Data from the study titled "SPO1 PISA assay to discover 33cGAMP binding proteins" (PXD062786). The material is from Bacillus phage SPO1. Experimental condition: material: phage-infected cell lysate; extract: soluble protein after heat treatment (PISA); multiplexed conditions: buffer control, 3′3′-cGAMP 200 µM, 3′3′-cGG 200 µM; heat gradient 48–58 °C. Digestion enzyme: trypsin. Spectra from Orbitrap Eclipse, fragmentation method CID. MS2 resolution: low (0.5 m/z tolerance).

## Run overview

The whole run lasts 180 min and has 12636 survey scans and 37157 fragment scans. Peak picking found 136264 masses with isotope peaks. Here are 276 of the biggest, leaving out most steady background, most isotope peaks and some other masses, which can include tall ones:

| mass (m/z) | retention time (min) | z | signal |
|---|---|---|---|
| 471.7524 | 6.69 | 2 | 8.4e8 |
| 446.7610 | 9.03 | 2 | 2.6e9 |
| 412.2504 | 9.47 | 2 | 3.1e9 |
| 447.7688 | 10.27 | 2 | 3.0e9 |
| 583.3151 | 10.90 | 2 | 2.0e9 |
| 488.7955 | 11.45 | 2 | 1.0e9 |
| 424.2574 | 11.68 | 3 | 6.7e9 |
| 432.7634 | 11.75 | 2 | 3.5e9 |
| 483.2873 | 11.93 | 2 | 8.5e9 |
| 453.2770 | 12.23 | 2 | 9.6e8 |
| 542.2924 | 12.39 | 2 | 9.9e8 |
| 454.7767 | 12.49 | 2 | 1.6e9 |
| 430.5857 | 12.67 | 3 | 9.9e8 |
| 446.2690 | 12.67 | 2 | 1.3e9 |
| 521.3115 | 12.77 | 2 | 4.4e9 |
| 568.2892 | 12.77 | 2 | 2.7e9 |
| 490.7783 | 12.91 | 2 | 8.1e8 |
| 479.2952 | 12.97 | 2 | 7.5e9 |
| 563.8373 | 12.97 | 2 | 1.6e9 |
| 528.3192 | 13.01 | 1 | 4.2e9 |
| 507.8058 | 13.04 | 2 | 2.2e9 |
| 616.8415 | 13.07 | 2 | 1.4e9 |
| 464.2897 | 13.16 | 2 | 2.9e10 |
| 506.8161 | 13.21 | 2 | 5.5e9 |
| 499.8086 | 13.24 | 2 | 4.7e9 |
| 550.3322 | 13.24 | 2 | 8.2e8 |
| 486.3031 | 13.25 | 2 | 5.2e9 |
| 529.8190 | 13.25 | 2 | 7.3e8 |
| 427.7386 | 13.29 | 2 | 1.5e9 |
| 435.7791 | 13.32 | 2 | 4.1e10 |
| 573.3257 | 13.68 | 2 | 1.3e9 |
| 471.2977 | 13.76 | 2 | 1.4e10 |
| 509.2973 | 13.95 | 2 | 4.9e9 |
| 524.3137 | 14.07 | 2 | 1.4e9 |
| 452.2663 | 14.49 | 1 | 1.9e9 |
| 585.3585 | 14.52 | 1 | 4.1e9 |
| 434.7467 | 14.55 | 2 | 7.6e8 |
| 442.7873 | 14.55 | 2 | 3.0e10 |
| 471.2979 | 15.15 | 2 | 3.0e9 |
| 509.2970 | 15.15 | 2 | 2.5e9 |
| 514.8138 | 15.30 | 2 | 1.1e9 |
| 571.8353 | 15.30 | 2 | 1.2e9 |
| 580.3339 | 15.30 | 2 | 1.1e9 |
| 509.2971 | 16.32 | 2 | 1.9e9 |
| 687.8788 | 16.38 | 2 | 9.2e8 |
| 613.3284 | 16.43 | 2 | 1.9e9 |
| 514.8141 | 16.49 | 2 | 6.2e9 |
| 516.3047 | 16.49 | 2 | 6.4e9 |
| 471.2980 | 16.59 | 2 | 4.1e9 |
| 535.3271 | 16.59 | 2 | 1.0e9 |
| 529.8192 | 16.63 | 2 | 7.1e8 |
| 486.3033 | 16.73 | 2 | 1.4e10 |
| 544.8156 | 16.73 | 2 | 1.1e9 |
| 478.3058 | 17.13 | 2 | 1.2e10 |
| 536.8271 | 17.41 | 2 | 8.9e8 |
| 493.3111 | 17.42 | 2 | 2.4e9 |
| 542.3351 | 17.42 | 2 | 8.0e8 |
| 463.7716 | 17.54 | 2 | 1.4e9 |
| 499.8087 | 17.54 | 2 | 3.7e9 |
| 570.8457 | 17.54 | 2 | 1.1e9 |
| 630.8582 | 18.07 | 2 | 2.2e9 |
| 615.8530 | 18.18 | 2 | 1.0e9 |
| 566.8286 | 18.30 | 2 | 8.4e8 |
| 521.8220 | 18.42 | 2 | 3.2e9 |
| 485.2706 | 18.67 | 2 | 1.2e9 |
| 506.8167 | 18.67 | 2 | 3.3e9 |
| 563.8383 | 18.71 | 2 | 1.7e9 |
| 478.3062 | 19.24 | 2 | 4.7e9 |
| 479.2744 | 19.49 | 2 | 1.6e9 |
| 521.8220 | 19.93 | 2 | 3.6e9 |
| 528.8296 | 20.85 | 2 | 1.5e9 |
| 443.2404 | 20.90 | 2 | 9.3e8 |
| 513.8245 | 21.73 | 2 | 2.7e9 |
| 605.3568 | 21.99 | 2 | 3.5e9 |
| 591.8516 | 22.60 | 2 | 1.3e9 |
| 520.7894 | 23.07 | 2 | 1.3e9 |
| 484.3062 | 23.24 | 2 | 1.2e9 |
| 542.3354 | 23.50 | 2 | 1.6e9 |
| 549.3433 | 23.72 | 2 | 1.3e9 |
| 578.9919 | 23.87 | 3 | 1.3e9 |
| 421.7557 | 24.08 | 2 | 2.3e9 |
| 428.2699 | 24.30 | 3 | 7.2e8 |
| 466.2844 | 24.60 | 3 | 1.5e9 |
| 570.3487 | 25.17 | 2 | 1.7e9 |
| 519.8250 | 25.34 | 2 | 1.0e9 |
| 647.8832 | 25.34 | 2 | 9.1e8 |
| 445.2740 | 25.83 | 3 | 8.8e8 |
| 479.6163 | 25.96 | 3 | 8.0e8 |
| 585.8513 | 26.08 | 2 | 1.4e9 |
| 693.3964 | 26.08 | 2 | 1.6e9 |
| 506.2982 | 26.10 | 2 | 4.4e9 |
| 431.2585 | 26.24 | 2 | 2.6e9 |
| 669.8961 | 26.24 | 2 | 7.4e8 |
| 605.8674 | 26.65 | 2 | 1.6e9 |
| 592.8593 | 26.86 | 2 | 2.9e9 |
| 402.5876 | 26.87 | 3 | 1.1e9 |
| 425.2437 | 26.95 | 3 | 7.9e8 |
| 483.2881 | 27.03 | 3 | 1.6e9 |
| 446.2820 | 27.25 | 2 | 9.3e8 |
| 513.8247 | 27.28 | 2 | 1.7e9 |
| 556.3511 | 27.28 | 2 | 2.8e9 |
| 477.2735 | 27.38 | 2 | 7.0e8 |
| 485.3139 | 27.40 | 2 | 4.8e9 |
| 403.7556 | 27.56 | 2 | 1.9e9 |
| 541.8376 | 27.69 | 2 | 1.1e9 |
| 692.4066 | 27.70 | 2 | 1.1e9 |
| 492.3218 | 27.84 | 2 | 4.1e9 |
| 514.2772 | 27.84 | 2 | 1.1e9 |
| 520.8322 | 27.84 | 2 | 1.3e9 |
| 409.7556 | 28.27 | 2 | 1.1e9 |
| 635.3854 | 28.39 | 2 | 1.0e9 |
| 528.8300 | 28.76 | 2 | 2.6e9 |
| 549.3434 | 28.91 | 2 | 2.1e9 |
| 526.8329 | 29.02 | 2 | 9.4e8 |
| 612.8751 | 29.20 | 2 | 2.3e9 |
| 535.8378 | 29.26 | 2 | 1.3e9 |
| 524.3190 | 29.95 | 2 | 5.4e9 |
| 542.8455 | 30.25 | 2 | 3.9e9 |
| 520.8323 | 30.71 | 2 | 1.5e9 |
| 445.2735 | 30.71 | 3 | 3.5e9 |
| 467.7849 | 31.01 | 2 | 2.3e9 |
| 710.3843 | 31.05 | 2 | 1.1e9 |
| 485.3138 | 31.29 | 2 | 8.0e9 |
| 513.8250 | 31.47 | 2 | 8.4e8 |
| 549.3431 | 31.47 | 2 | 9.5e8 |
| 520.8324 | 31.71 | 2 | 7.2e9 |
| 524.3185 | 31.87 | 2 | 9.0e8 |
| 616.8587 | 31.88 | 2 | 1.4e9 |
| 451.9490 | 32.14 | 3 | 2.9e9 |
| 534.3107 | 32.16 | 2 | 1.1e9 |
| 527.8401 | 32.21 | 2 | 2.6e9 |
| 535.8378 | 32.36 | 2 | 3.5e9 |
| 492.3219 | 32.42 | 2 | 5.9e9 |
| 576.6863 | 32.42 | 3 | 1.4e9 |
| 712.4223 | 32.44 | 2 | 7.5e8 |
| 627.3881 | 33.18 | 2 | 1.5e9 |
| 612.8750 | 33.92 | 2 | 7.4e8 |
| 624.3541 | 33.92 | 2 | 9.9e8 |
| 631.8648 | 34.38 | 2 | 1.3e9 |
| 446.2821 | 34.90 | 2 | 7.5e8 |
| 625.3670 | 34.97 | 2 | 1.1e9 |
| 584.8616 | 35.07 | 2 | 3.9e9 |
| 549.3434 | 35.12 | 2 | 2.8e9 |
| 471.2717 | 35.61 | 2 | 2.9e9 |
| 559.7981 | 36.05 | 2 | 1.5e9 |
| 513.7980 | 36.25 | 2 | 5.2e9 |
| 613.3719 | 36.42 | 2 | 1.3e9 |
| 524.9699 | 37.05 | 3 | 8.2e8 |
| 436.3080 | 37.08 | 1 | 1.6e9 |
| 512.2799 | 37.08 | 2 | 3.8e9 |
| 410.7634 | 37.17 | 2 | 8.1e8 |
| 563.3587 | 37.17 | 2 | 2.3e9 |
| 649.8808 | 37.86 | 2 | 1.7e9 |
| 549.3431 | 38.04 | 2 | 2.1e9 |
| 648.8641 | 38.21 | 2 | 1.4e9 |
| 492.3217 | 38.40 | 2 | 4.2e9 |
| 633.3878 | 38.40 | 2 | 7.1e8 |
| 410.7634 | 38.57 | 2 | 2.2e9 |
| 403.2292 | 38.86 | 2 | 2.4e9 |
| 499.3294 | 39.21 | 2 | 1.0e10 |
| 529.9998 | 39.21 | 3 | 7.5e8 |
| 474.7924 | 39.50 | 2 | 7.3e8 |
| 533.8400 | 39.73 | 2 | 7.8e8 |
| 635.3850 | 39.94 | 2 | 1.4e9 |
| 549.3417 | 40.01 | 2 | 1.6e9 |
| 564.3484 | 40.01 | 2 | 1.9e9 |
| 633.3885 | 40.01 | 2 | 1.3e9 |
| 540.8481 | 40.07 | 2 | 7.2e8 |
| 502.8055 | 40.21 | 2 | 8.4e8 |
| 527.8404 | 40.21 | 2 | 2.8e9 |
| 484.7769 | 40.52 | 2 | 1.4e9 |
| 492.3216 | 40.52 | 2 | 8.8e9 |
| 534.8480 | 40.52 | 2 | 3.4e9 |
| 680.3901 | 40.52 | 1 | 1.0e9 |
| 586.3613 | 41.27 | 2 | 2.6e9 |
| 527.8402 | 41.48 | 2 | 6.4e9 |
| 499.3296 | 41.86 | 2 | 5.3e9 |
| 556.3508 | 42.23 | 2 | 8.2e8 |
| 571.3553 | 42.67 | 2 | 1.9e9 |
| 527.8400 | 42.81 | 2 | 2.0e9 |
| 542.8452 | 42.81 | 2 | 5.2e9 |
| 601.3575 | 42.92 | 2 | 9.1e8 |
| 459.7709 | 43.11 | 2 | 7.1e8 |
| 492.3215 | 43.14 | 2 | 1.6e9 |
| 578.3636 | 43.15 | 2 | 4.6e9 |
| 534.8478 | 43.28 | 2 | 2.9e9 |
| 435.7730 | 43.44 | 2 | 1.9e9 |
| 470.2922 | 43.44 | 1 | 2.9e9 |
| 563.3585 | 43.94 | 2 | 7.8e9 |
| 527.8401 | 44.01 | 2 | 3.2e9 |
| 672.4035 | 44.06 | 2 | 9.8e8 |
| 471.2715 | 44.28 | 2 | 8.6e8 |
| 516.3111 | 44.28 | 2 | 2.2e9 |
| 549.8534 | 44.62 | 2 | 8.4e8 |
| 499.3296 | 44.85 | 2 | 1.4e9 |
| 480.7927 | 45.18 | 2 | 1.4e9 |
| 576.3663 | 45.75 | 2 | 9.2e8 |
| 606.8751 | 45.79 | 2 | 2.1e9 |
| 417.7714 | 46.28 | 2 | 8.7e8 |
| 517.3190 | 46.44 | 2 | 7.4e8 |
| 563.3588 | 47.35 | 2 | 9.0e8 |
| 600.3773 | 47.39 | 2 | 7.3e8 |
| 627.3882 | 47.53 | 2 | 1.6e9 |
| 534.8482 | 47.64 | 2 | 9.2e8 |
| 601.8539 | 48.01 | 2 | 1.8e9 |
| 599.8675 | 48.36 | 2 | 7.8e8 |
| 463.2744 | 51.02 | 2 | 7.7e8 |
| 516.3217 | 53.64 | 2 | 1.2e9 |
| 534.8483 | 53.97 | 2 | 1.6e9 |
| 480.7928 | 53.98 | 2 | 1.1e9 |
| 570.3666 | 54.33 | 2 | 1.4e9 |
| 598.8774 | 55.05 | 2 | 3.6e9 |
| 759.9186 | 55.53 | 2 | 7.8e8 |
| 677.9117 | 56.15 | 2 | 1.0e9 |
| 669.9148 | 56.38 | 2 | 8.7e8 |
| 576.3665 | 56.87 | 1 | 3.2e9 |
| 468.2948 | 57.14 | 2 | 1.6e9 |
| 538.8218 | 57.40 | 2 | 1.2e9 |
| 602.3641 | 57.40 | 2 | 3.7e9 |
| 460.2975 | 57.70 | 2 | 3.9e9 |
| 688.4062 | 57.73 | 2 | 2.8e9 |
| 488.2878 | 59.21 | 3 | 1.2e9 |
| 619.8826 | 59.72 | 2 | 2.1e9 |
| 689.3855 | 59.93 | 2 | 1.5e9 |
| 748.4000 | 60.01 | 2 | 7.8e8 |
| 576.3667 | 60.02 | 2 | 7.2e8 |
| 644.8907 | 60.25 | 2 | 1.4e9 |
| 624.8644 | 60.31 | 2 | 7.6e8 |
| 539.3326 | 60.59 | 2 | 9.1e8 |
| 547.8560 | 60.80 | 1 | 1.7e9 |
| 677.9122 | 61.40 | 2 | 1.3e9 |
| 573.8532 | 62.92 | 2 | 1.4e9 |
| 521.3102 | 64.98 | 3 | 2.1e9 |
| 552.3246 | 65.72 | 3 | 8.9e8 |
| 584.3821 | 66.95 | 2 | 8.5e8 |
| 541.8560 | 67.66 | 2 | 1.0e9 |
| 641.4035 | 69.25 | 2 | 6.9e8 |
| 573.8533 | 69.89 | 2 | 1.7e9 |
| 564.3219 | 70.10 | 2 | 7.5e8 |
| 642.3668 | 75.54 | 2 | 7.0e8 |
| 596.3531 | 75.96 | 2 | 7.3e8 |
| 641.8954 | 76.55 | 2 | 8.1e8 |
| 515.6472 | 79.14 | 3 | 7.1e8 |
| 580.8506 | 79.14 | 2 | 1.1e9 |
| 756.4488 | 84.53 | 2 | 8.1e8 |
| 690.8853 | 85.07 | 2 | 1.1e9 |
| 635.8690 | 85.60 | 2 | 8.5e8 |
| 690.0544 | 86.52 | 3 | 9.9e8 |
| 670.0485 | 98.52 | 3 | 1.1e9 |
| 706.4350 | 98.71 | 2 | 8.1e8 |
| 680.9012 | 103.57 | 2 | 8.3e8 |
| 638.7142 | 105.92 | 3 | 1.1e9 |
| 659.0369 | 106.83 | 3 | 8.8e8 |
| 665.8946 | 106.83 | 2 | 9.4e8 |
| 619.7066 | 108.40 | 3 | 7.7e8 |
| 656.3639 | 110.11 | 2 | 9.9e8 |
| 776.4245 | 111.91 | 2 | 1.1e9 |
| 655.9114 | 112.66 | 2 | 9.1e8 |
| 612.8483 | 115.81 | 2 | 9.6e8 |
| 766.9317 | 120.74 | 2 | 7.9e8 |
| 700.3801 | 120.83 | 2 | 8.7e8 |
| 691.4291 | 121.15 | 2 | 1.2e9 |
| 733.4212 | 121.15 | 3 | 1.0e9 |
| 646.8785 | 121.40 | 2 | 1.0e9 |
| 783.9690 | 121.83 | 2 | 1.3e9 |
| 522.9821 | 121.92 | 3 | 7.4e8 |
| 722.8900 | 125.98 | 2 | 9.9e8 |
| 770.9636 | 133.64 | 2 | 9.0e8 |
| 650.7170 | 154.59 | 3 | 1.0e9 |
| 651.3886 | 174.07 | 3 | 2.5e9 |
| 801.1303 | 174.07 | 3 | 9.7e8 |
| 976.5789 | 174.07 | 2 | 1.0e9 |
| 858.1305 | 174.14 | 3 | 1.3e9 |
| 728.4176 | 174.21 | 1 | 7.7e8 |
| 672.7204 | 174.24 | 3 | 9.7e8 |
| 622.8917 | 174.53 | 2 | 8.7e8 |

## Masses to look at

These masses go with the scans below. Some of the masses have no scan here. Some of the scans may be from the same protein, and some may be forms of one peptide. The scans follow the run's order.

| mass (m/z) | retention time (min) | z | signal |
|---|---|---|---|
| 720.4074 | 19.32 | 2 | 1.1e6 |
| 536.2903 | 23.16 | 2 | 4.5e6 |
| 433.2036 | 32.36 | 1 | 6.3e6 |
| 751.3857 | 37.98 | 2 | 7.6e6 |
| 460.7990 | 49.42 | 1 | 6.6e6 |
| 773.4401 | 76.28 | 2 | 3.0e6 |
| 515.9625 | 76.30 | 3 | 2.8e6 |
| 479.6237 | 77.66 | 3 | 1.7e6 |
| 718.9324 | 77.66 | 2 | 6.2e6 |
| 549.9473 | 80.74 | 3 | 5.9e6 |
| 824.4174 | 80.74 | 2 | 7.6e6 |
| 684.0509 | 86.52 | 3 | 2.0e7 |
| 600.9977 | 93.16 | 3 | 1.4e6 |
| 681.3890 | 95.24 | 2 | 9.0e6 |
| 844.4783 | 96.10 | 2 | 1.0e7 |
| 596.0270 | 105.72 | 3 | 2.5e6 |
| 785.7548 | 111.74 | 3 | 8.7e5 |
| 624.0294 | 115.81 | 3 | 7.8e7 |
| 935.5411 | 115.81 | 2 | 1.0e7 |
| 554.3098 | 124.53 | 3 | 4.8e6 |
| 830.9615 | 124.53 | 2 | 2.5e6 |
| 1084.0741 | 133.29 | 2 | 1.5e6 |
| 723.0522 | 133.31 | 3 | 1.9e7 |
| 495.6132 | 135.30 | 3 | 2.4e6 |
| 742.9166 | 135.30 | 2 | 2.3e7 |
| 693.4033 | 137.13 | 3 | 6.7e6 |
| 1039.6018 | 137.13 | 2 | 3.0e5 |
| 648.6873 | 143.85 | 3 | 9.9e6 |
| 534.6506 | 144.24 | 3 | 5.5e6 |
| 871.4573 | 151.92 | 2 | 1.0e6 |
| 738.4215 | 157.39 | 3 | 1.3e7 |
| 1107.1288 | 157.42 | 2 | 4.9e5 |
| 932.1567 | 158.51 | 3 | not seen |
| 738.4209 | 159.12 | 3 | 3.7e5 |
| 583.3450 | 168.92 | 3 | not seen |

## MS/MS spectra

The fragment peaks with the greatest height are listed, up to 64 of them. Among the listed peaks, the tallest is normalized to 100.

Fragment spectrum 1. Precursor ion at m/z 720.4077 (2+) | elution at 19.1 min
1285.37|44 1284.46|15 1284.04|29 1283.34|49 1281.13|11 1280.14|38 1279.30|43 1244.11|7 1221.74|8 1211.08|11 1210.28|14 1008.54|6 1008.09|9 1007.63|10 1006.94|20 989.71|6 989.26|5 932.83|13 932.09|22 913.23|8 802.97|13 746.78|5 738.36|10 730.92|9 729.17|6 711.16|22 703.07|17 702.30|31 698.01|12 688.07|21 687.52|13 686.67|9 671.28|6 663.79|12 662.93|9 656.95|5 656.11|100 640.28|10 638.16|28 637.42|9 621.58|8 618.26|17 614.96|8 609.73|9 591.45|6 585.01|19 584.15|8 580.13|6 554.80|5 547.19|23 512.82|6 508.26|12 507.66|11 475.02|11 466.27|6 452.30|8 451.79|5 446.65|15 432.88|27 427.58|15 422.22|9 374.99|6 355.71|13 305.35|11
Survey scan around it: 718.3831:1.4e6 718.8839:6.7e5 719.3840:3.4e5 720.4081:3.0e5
Peak labels: y2 +GK[TMTpro] at 508.26, b1 +[TMTpro]-Q at 432.88, b3 +GG at 547.19, b4 +A at 618.26, b7 +NAE at 932.09, precursor-H2O++ at 711.16
Best match: [TMTpro]-QGGANAEGK[TMTpro]
Match confidence: moderate

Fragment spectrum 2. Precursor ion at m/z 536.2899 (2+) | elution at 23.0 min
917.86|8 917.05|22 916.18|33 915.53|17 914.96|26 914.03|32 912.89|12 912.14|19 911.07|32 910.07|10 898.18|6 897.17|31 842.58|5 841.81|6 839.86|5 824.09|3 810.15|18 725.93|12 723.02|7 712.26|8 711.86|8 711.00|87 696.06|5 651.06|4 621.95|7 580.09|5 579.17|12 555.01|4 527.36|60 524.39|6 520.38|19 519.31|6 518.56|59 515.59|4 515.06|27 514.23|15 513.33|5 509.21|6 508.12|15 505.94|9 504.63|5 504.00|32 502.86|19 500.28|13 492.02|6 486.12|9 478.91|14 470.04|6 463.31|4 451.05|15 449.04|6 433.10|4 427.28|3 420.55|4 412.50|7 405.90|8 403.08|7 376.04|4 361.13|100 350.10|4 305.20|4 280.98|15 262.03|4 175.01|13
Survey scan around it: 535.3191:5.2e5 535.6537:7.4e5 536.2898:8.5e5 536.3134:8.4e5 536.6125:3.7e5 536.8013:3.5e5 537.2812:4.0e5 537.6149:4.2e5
Peak labels: y1 +R at 175.01, y2 +S at 262.03, y3 +V at 361.13, y6 +GYD at 696.06, b1 +[TMTpro]-A at 376.04, b2 +G at 433.10, b4 +YD at 711.00, b5 +V at 810.15, b6 +S at 897.17, y5-NH3 at 621.95, precursor-H2O++ at 527.36, b4 isotope at 711.86, b6 isotope at 898.18
Best match: [TMTpro]-AGYDVSR
Match confidence: strong

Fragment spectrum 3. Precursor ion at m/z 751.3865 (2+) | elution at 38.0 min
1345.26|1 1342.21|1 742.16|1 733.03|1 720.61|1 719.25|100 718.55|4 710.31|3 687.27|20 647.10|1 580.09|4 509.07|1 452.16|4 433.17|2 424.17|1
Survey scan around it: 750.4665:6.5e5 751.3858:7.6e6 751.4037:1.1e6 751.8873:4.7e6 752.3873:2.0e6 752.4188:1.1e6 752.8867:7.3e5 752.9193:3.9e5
Peak labels: -
Best match: [TMTpro]-TQITVM[Oxidation]GM[Oxidation]ER
Match confidence: weak

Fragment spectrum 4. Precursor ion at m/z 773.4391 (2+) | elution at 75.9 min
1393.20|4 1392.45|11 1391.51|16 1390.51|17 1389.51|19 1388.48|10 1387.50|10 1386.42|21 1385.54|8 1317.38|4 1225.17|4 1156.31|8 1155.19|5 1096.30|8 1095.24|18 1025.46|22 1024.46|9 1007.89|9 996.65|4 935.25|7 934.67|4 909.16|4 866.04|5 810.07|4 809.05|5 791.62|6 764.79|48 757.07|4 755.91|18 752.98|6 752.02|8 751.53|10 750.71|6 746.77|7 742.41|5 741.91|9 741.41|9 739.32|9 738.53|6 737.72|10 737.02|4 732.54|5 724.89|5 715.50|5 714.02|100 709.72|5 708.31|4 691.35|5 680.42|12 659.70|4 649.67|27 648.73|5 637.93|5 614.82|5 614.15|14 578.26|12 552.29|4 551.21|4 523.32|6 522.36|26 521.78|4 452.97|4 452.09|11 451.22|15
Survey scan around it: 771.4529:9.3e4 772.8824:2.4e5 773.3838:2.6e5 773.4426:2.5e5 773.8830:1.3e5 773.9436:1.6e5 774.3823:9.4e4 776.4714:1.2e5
Peak labels: y1 +K[TMTpro] at 451.22, y2 +A at 522.36, b2 +[TMTpro]-FV at 551.21, b3 +E at 680.42, b6 +QTD at 1024.46, b7 +A at 1095.24, precursor-H2O++ at 764.79, b7 isotope at 1096.30
Best match: [TMTpro]-FVEQTDAK[TMTpro]
Match confidence: very strong

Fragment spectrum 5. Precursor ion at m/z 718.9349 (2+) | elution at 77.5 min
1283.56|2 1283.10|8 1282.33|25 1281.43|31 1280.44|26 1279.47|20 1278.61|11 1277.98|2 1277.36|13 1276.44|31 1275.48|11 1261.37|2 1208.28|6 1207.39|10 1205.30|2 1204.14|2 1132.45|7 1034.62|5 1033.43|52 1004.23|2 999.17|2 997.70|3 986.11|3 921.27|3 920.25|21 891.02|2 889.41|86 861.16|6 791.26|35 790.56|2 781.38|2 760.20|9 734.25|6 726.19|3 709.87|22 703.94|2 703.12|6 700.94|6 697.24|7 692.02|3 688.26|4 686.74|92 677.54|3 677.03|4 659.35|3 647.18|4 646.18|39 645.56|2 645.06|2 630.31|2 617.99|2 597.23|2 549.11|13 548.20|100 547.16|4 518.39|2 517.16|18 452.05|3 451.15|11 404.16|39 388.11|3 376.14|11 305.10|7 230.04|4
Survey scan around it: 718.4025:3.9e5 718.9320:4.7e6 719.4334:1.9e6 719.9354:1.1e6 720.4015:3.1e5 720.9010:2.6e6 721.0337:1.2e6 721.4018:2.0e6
Peak labels: y1 +K[TMTpro] at 451.15, y2 +P at 548.20, y4 +GE at 734.25, y5 +G at 791.26, y6 +E at 920.25, y7 +L at 1033.43, b1 +[TMTpro]-V at 404.16, b2 +L at 517.16, b3 +E at 646.18, b4 +G at 703.12, b5 +G at 760.20, b6 +E at 889.41, y3-H2O at 659.35, a1 at 376.14, precursor-H2O++ at 709.87, y1 isotope at 452.05, y2 isotope at 549.11, b3 isotope at 647.18, b4 isotope at 703.94, y6 isotope at 921.27, y7 isotope at 1034.62
Best match: [TMTpro]-VLEGGEPK[TMTpro]
Match confidence: very strong

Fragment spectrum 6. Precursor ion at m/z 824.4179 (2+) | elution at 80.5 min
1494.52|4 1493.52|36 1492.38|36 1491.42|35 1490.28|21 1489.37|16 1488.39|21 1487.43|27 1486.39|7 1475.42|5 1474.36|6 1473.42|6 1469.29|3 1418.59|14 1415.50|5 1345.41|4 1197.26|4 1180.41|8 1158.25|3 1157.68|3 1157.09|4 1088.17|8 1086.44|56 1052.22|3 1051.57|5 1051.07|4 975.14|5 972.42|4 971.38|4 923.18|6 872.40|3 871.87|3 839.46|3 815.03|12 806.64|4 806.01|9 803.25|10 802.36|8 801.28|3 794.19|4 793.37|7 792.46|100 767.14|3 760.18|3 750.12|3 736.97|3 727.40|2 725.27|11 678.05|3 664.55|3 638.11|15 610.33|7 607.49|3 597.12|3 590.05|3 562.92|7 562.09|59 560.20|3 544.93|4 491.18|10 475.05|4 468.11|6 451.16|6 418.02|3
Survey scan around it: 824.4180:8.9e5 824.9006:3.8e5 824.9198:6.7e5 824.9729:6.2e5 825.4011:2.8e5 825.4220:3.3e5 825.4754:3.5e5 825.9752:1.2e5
Peak labels: y4 at 475.05, y9 at 1086.44, b2 +[TMTpro]-GE at 491.18, b4 +AY at 725.27, b5 +F at 872.40, b6 +V at 971.38, y5 or b3 at 562.09, precursor-H2O++ at 815.03
Best match: [TMTpro]-GEAYFVDSNSVR
Match confidence: very strong

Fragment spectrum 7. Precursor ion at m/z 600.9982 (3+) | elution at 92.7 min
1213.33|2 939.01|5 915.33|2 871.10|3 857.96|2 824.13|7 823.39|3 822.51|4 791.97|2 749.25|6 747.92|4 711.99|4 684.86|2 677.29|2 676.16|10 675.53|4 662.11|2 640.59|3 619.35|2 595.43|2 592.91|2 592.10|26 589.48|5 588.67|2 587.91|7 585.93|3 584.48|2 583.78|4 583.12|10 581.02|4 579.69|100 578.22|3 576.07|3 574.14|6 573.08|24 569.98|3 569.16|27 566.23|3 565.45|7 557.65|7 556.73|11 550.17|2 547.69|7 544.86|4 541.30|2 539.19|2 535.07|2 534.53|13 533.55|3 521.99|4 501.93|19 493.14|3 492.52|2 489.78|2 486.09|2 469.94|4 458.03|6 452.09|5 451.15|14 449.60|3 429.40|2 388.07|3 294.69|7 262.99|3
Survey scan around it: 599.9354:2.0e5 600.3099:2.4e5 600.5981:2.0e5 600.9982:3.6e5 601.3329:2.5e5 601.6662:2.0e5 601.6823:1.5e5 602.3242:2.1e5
Peak labels: y1 +K[TMTpro] at 451.15, y6++ at 501.93, b8 at 1213.33, b9++ +H at 676.16
Best match: [TMTpro]-M[Oxidation]LFSGEEVHK[TMTpro]
Match confidence: strong

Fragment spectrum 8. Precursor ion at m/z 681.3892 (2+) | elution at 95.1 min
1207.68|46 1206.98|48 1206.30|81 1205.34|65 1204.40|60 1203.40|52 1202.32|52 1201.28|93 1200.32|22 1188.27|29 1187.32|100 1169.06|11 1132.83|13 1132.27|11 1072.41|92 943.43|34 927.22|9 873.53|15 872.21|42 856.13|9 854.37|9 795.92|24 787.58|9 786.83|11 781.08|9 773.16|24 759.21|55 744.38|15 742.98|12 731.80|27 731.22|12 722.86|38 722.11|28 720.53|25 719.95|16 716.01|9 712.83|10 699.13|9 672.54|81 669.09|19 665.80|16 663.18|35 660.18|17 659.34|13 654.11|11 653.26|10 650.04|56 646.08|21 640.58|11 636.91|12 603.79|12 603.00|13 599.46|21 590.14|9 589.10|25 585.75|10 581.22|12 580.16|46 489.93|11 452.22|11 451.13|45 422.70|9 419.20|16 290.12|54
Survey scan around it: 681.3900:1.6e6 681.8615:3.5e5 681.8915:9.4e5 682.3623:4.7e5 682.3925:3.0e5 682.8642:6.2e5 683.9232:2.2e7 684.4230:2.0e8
Peak labels: y2 +DR at 290.12, y4 +AE at 489.93, y5 +I at 603.00, y6 +L at 716.01, y7 +G at 773.16, b3 +[TMTpro]-NGL at 589.10, b4 +G at 646.08, b5 +L at 759.21, b6 +I at 872.21, b8 +AE at 1072.41, b9 +D at 1187.32, y6-NH3 at 699.13, b6-H2O at 854.37, b1 or y3 at 419.20, y9 or b7 at 943.43, precursor-H2O++ at 672.54, b3 isotope at 590.14, b9 isotope at 1188.27
Best match: [TMTpro]-NGLGLIAEDR
Match confidence: very strong

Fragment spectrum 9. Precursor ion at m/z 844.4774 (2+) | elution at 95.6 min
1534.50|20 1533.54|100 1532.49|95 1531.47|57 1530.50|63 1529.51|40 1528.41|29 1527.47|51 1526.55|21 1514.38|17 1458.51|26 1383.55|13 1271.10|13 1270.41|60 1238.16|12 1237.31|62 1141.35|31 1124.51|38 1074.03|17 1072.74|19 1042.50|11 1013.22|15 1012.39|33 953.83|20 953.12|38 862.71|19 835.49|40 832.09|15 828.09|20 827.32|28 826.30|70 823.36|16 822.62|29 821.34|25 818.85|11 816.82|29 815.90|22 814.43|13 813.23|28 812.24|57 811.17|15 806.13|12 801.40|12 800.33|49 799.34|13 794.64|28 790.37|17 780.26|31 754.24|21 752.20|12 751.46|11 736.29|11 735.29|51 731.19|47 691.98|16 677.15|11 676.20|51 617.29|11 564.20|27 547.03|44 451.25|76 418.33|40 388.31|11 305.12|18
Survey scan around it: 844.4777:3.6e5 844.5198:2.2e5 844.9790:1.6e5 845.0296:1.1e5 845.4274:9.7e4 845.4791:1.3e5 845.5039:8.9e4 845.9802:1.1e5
Peak labels: y1 +K[TMTpro] at 451.25, y2 +L at 564.20, y4 +GN at 735.29, y6 +YN at 1012.39, y7 +E at 1141.35, y8 +E at 1270.41, b1 +[TMTpro]-L at 418.33, b2 +E at 547.03, b3 +E at 676.20, b5 +YN at 953.12, b7 +GN at 1124.51, b8 +L at 1237.31, b4-H2O at 821.34, precursor-H2O++ at 835.49, b3 isotope at 677.15, y4 isotope at 736.29, y6 isotope at 1013.22, b8 isotope at 1238.16
Best match: [TMTpro]-LEEYNGNLK[TMTpro]
Match confidence: very strong

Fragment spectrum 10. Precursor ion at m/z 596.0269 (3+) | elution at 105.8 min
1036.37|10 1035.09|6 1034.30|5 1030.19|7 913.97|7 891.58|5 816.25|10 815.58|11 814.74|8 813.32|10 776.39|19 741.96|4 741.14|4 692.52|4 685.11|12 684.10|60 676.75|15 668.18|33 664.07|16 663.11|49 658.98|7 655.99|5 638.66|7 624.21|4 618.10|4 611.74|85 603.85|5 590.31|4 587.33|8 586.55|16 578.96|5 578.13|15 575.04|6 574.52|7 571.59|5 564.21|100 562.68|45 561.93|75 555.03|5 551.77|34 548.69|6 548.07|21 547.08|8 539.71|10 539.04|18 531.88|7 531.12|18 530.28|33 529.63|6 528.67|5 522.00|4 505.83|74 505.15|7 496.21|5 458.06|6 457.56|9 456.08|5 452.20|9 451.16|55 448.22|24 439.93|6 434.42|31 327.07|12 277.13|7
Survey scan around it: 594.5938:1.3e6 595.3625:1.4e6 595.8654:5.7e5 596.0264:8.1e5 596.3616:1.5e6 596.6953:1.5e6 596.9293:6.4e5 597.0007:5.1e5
Peak labels: y1 +K[TMTpro] at 451.16, y2 +I at 564.21, y3 +V at 663.11, y4 +I at 776.39, y5 +D at 891.58, y7++ +PN at 551.77, y9++ +IH at 676.75, b2 +[TMTpro]-EI at 547.08, b3 +H at 684.10, b5++ +PN at 448.22, b6++ +D at 505.83, b7++ +I at 561.93, b8++ +V at 611.74, b9++ +I at 668.18, y1 isotope at 452.20, y3 isotope at 664.07, b3 isotope at 685.11
Best match: [TMTpro]-EIHPNDIVIK[TMTpro]
Match confidence: very strong

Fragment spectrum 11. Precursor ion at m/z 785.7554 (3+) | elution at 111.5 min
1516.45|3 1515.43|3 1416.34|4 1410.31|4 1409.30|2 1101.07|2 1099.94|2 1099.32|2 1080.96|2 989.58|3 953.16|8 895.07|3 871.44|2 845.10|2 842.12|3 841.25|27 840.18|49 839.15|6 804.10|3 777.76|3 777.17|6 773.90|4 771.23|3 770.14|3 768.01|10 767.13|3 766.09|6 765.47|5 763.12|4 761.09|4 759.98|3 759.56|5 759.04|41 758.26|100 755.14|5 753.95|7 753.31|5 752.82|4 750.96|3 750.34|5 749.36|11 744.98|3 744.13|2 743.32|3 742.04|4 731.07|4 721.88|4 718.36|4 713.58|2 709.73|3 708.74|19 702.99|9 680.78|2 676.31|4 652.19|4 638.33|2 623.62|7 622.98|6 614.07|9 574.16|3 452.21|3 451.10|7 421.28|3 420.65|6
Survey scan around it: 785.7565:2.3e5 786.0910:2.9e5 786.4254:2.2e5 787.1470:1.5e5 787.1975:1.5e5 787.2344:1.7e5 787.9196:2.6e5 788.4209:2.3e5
Peak labels: y1 +K[TMTpro] at 451.10, y2 +Y at 614.07, y3 +E at 743.32, y4 +P at 840.18, y11++ at 770.14, b10 at 1416.34, b10++ at 708.74, b11 +V at 1515.43, b11++ at 758.26, b13++ +PE at 871.44, b14++ +Y at 953.16, b11-H2O++ at 749.36, y4 isotope at 841.25, b11 isotope at 1516.45
Best match: [TMTpro]-HIFNTNDVGNVPEYK[TMTpro]
Match confidence: very strong

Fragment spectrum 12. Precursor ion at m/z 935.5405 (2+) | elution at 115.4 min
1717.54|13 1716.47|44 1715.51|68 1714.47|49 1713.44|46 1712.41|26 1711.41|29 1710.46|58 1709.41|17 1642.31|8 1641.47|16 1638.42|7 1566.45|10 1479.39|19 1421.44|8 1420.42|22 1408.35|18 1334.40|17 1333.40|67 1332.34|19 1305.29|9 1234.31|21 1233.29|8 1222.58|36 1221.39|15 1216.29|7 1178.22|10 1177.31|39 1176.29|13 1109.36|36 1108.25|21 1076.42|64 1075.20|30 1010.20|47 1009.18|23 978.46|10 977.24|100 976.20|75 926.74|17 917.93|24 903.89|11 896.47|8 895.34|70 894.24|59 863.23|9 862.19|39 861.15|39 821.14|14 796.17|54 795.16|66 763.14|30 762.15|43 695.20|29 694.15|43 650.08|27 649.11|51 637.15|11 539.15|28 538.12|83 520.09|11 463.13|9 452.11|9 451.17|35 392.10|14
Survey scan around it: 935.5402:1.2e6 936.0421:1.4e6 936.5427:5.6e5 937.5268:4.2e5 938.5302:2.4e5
Peak labels: y1 +K[TMTpro] at 451.17, y2 +S at 538.12, y3 +V at 637.15, y4 +G at 694.15, y5 +T at 795.16, y6 +V at 894.24, y7 +D at 1009.18, y8 +V at 1108.25, y9 +I at 1221.39, b1 +[TMTpro]-S at 392.10, b2 +A at 463.13, b3 +G at 520.09, b4 +E at 649.11, b5 +I at 762.15, b6 +V at 861.15, b7 +D at 976.20, b8 +V at 1075.20, b9 +T at 1176.29, b10 +G at 1233.29, b11 +V at 1332.34, b10-NH3 at 1216.29, y1 isotope at 452.11, y2 isotope at 539.15, b4 isotope at 650.08
Best match: [TMTpro]-SAGEIVDVTGVSK[TMTpro]
Match confidence: very strong

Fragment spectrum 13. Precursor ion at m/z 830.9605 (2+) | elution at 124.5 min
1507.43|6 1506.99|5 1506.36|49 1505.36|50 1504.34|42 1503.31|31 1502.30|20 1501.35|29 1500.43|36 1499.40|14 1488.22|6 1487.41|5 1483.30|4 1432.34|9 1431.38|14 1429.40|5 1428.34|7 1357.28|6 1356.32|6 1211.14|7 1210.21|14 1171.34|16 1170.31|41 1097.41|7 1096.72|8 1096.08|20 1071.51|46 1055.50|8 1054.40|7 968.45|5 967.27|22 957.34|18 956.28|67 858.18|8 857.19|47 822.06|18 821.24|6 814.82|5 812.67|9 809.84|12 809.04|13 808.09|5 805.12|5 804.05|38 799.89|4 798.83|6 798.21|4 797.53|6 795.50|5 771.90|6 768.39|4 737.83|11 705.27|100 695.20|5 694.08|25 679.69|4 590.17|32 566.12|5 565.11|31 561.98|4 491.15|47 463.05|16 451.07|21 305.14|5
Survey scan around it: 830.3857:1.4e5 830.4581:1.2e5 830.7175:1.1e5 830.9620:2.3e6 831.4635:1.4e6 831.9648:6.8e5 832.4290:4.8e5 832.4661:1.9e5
Peak labels: y1 +K[TMTpro] at 451.07, y2 +N at 565.11, y3 +E at 694.08, y4 +Y at 857.19, y5 +V at 956.28, y6 +D at 1071.51, y7 +V at 1170.31, b1 +[TMTpro]-W at 491.15, b2 +V at 590.17, b3 +D at 705.27, b4 +V at 804.05, b5 +Y at 967.27, b7 +EN at 1210.21, y6-NH3 at 1054.40, a1 at 463.05, a2 at 561.98, precursor-H2O++ at 822.06, y2 isotope at 566.12, y3 isotope at 695.20, b4 isotope at 805.12, y4 isotope at 858.18, y5 isotope at 957.34, b5 isotope at 968.45, y7 isotope at 1171.34, b7 isotope at 1211.14
Best match: [TMTpro]-WVDVYENK[TMTpro]
Match confidence: very strong

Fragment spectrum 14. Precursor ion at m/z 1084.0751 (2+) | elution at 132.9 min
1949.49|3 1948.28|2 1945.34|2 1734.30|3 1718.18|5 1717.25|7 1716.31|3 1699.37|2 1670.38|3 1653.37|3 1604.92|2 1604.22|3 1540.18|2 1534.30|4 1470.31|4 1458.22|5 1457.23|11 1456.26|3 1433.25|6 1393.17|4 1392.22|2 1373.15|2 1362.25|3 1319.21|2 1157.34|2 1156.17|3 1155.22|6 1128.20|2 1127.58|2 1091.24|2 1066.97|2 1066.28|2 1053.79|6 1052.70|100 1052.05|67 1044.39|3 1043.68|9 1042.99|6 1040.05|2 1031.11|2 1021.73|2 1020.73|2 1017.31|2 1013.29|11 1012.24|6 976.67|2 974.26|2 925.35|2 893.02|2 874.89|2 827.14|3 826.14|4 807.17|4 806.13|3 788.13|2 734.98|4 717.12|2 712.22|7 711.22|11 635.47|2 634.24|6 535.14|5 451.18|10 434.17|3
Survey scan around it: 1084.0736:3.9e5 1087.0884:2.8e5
Peak labels: y1 +K[TMTpro] at 451.18, y3 +FL at 711.22, y4 +D at 826.14, y5 +V at 925.35, b2 +[TMTpro]-ET at 535.14, b3 +V at 634.24, b4 +T at 734.98, b5 +A at 806.13, b8 +SM[Oxidation]D at 1155.22, b11 +SVD at 1456.26, b4-H2O at 717.12, b8 isotope at 1156.17
Best match: [TMTpro]-ETVTASM[Oxidation]DSVDFLK[TMTpro]
Match confidence: very strong

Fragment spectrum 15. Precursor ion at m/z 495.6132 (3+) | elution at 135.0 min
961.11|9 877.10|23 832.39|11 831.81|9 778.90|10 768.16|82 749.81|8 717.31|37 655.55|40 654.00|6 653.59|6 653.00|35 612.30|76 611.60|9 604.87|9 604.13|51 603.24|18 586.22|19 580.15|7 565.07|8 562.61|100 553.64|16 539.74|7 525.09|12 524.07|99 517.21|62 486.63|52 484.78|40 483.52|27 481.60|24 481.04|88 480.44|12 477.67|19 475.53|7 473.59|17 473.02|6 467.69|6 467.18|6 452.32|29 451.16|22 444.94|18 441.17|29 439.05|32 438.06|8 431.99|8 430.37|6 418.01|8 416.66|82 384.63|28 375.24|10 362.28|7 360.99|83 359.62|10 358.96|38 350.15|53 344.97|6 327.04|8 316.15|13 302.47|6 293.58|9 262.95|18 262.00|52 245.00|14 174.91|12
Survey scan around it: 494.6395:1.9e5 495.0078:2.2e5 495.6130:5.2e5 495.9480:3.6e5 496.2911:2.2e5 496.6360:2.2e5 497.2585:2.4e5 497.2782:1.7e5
Peak labels: y1 +R at 174.91, y2 +S at 262.00, y3 +V at 360.99, y4 +Y at 524.07, y5 +E at 653.00, y5++ at 327.04, y6 +D at 768.16, y6++ at 384.63, y7++ +L at 441.17, y8++ +S at 484.78, b1 +[TMTpro]-L at 418.01, b2 +V at 517.21, b3 +S at 604.13, b4 +L at 717.31, b5 +D at 832.39, b5++ at 416.66, b6++ +E at 481.04, b7++ +Y at 562.61, b8++ +V at 612.30, b9++ +S at 655.55, y7-H2O++ at 431.99, y8-H2O++ at 475.53, b3-H2O at 586.22, b7-H2O++ at 553.64, b8-H2O++ at 603.24, y4 isotope at 525.09
Best match: [TMTpro]-LVSLDEYVSR
Match confidence: very strong

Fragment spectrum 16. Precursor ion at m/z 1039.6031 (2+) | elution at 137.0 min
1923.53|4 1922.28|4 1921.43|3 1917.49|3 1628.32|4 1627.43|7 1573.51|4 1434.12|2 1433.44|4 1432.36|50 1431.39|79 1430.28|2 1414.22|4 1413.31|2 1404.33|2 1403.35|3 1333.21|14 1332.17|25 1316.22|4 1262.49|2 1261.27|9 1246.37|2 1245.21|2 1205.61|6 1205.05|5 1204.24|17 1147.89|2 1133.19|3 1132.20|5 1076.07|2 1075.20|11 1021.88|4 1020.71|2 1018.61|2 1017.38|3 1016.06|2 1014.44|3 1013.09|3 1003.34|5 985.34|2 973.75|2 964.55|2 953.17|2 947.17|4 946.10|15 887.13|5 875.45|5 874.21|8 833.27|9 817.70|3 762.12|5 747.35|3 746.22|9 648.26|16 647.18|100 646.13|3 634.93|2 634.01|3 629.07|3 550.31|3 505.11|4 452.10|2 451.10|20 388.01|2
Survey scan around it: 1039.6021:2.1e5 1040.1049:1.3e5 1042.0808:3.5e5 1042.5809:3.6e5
Peak labels: y1 +K[TMTpro] at 451.10, y3 +PV at 647.18, y4 +V at 746.22, y6 +GA at 874.21, y7 +E at 1003.34, y8 +E at 1132.20, y12 at 1573.51, b2 +[TMTpro]-TV at 505.11, b3 +E at 634.01, b4 +Q at 762.12, b5 +A at 833.27, b6 +I at 946.10, b7 +E at 1075.20, b8 +E at 1204.24, b9 +G at 1261.27, b11 +AV at 1431.39, b13 +PV at 1627.43, y3-H2O at 629.07, y7-H2O at 985.34, b11-H2O at 1413.31, a11 at 1403.35, y1 isotope at 452.10, y3 isotope at 648.26, y4 isotope at 747.35, b6 isotope at 947.17, b7 isotope at 1076.07, y8 isotope at 1133.19, b8 isotope at 1205.05, b11 isotope at 1432.36, b13 isotope at 1628.32
Best match: [TMTpro]-TVEQAIEEGAVPVK[TMTpro]
Match confidence: very strong

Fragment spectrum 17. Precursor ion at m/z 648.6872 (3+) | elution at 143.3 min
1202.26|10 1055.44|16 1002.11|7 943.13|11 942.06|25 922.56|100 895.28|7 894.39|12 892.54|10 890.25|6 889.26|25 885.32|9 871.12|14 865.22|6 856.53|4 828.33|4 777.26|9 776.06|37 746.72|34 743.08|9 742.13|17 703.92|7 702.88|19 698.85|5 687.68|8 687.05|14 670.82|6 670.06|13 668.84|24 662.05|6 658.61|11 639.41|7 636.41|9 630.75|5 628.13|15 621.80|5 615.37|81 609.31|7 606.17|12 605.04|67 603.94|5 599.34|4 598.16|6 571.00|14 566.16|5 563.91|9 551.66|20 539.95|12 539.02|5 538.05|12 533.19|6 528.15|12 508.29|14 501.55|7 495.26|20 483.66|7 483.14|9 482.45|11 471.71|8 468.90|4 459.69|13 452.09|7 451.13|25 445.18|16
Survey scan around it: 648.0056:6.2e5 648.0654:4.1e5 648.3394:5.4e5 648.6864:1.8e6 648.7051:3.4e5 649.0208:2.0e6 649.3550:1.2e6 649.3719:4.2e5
Peak labels: y5 at 605.04, y6 +H at 742.13, y7 +E at 871.12, y8 +A at 942.06, y8++ at 471.71, b2 +[TMTpro]-DL at 533.19, b3 +E at 662.05, b4 +N at 776.06, b5 +I at 889.26, b8 +IAE at 1202.26, b13++ at 885.32, y9++ or b7-H2O++ at 528.15, y9 or b7-H2O at 1055.44, y5 isotope at 606.17, y6 isotope at 743.08, b4 isotope at 777.26, b5 isotope at 890.25, y8 isotope at 943.13
Best match: [TMTpro]-DLENIIAEHPLYGR
Match confidence: very strong

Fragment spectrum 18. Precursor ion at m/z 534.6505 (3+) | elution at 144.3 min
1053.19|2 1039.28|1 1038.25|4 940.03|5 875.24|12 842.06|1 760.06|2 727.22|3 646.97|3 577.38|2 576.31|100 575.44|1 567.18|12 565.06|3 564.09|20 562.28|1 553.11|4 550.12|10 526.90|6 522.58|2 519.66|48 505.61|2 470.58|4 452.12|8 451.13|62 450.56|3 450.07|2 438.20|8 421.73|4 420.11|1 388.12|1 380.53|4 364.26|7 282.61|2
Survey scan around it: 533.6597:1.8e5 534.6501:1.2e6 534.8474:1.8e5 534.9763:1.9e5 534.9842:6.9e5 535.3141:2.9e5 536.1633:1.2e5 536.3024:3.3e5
Peak labels: y1 +K[TMTpro] at 451.13, y2 +L at 564.09, y2++ at 282.61, y3 +Y at 727.22, y3++ at 364.26, y4++ +D at 421.73, b3 +[TMTpro]-DIN at 646.97, b4 +L at 760.06, b4++ at 380.53, b5 +D at 875.24, b5++ at 438.20, b6 +Y at 1038.25, b6++ at 519.66, b7++ +L at 576.31, b7-H2O++ at 567.18, y1 isotope at 452.12, y2 isotope at 565.06, b6 isotope at 1039.28
Best match: [TMTpro]-DINLDYLK[TMTpro]
Match confidence: very strong

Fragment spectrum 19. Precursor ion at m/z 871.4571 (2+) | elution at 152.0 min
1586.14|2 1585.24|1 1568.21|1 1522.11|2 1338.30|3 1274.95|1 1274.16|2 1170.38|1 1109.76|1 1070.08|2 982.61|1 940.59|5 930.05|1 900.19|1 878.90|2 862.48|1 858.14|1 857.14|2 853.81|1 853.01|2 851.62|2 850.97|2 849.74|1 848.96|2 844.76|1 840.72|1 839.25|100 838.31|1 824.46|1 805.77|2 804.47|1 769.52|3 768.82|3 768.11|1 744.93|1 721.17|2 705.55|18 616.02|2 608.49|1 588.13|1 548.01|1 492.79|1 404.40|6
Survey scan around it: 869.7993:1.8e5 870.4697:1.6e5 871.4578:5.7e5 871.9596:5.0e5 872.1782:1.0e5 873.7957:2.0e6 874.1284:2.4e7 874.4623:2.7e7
Peak labels: y12 at 1338.30
Best match: [TMTpro]-VGFLM[Oxidation]EEAGELAR
Match confidence: strong

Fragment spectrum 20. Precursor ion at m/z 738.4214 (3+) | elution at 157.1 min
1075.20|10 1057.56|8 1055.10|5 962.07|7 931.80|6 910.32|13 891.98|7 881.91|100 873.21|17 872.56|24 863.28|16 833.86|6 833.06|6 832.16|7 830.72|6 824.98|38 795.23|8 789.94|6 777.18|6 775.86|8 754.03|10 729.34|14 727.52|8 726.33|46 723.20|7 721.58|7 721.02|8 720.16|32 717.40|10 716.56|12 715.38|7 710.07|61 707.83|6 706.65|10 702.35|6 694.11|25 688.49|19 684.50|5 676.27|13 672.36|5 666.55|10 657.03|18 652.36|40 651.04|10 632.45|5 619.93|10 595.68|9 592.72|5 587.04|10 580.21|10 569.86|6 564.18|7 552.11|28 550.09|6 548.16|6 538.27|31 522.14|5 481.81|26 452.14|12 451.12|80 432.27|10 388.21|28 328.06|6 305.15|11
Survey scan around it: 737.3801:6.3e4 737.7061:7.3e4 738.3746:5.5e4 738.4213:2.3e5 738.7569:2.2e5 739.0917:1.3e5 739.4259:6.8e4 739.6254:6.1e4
Peak labels: y1 +K[TMTpro] at 451.12, y2 +T at 552.11, y4 +DQ at 795.23, y5 +D at 910.32, y9++ at 676.27, y11++ +GV at 754.03, b6 at 863.28, b7++ +V at 481.81, b8++ +I at 538.27, b9++ +D at 595.68, b10++ +I at 652.36, b11++ +D at 710.07, b14++ +DQT at 881.91, y4-H2O at 777.18, y1 isotope at 452.14
Best match: [TMTpro]-TTLSGVVIDIDDQTK[TMTpro]
Match confidence: very strong

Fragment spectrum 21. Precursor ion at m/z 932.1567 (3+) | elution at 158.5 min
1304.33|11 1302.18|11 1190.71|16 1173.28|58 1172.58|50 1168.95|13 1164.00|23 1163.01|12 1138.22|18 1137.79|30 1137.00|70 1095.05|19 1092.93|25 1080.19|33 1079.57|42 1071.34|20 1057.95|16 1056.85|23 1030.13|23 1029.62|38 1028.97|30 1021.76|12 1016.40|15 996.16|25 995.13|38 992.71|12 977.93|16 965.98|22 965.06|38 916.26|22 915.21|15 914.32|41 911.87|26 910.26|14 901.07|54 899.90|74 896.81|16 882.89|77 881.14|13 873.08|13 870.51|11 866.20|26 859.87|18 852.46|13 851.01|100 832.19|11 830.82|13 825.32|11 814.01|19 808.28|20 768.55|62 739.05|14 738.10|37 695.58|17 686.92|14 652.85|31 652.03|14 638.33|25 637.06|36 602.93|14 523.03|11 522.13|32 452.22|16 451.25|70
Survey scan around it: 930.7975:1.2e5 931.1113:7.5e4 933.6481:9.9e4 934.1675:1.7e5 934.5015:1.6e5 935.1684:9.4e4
Peak labels: y1 +K[TMTpro] at 451.25, y2 +A at 522.13, y3 +D at 637.06, y4 +T at 738.10, y5 +Q at 866.20, y6 +E at 995.13, y13++ at 910.26, b9++ at 652.03, b10++ +S at 695.58, b12++ +YF at 851.01, b14++ +VE at 965.06, b15++ +Q at 1028.97, b16++ +T at 1079.57, b17++ +D at 1137.00, b18++ +A at 1172.58, y1 isotope at 452.22, y2 isotope at 523.03, y4 isotope at 739.05, y6 isotope at 996.16
Best match: [TMTpro]-HYLGLSDNVSYFVEQTDAK[TMTpro]
Match confidence: very strong

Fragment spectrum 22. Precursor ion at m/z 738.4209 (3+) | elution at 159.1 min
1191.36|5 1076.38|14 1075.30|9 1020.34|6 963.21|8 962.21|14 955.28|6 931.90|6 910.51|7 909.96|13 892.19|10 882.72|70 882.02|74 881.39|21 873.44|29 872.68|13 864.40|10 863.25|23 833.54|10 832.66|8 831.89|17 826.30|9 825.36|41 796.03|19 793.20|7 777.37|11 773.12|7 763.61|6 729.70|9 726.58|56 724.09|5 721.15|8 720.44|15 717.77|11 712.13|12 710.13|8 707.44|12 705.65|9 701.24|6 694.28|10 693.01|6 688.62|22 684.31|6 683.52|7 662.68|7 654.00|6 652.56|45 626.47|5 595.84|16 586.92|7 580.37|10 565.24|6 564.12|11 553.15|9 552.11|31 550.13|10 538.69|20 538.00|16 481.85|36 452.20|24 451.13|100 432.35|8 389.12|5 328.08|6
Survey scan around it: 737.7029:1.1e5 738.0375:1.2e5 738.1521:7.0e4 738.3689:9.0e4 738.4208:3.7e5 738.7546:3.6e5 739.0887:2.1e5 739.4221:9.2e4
Same precursor as scan 20, but 2 min later. Shared peaks include scan 20's b6, b7++, b8++, b9++, b10++, b14++, y1 and y2.
Peak labels: y1 +K[TMTpro] at 451.13, y2 +T at 552.11, y8++ at 626.47, b6 at 863.25, b7 +V at 962.21, b7++ at 481.85, b8 +I at 1075.30, b8++ at 538.69, b9++ +D at 595.84, b10++ +I at 652.56, b14++ at 882.02, y5-H2O at 892.19, y1 isotope at 452.20, y2 isotope at 553.15, b6 isotope at 864.40, b7 isotope at 963.21
Best match: [TMTpro]-TTLSGVVIDIDDQTK[TMTpro]
Match confidence: very strong

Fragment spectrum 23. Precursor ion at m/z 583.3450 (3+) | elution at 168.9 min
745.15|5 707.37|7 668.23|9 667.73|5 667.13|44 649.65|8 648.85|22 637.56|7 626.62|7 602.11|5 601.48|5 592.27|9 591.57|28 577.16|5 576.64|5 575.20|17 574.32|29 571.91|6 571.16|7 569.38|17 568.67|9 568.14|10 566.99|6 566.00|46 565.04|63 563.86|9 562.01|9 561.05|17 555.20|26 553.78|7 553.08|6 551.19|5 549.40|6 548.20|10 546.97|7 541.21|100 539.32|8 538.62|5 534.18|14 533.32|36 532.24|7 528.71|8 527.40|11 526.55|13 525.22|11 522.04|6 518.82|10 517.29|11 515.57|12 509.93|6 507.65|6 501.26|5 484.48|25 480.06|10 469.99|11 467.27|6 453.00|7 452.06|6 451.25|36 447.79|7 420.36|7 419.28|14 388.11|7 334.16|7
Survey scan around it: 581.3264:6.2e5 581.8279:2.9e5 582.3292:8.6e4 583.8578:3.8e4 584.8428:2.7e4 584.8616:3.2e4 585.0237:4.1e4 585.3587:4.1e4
Peak labels: y1 +K[TMTpro] at 451.25, y3 +TD at 667.13, y5++ +GI at 419.28, b7++ at 541.21, b8++ +T at 591.57, y1 isotope at 452.06
Best match: [TMTpro]-VVFFNGITDK[TMTpro]
Match confidence: weak

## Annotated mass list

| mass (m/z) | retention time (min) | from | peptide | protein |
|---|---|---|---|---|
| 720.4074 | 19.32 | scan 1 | [TMTpro]-QGGANAEGK[TMTpro] (uncertain) | - |
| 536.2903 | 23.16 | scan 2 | [TMTpro]-AGYDVSR | - |
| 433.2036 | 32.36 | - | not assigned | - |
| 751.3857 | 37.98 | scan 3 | [TMTpro]-TQITVM[Oxidation]GM[Oxidation]ER (uncertain) | - |
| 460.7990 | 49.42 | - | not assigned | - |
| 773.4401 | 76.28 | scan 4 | [TMTpro]-FVEQTDAK[TMTpro] | Gp1.2 (B6V2Y2) |
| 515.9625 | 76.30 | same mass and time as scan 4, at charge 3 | [TMTpro]-FVEQTDAK[TMTpro] | Gp1.2 (B6V2Y2) |
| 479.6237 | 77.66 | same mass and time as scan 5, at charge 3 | [TMTpro]-VLEGGEPK[TMTpro] | - |
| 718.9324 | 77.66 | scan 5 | [TMTpro]-VLEGGEPK[TMTpro] | - |
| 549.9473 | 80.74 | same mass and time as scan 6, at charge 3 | [TMTpro]-GEAYFVDSNSVR | - |
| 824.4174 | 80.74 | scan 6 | [TMTpro]-GEAYFVDSNSVR | - |
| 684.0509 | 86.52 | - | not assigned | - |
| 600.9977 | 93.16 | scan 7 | [TMTpro]-M[Oxidation]LFSGEEVHK[TMTpro] | - |
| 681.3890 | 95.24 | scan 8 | [TMTpro]-NGLGLIAEDR | - |
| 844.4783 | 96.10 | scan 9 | [TMTpro]-LEEYNGNLK[TMTpro] | - |
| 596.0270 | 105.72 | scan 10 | [TMTpro]-EIHPNDIVIK[TMTpro] | - |
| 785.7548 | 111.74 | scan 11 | [TMTpro]-HIFNTNDVGNVPEYK[TMTpro] | - |
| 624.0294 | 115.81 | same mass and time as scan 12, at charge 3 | [TMTpro]-SAGEIVDVTGVSK[TMTpro] | - |
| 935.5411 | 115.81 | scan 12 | [TMTpro]-SAGEIVDVTGVSK[TMTpro] | - |
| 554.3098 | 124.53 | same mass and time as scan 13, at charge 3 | [TMTpro]-WVDVYENK[TMTpro] | - |
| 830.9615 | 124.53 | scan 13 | [TMTpro]-WVDVYENK[TMTpro] | - |
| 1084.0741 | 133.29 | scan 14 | [TMTpro]-ETVTASM[Oxidation]DSVDFLK[TMTpro] | - |
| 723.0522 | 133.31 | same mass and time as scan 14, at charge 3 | [TMTpro]-ETVTASM[Oxidation]DSVDFLK[TMTpro] | - |
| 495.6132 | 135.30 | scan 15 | [TMTpro]-LVSLDEYVSR | - |
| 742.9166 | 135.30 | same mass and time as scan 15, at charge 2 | [TMTpro]-LVSLDEYVSR | - |
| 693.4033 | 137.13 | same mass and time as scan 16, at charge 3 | [TMTpro]-TVEQAIEEGAVPVK[TMTpro] | - |
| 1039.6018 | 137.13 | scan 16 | [TMTpro]-TVEQAIEEGAVPVK[TMTpro] | - |
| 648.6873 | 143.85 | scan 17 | [TMTpro]-DLENIIAEHPLYGR | - |
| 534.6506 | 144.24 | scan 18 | [TMTpro]-DINLDYLK[TMTpro] | - |
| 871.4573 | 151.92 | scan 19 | [TMTpro]-VGFLM[Oxidation]EEAGELAR | - |
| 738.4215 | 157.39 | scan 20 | [TMTpro]-TTLSGVVIDIDDQTK[TMTpro] | - |
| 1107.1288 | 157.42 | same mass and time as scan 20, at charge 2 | [TMTpro]-TTLSGVVIDIDDQTK[TMTpro] | - |
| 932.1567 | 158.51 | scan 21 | [TMTpro]-HYLGLSDNVSYFVEQTDAK[TMTpro] | Gp1.2 (B6V2Y2) |
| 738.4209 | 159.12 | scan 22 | [TMTpro]-TTLSGVVIDIDDQTK[TMTpro] | - |
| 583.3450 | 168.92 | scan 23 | [TMTpro]-VVFFNGITDK[TMTpro] (uncertain) | Gp1.2 (B6V2Y2), if the peptide is right |

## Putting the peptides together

- Scans 4 and 21: 2 peptides of Gp1.2 (1.2, B6V2Y2). These scans cover residues 87-105 of its 133 residues. Scan 23 may belong here too.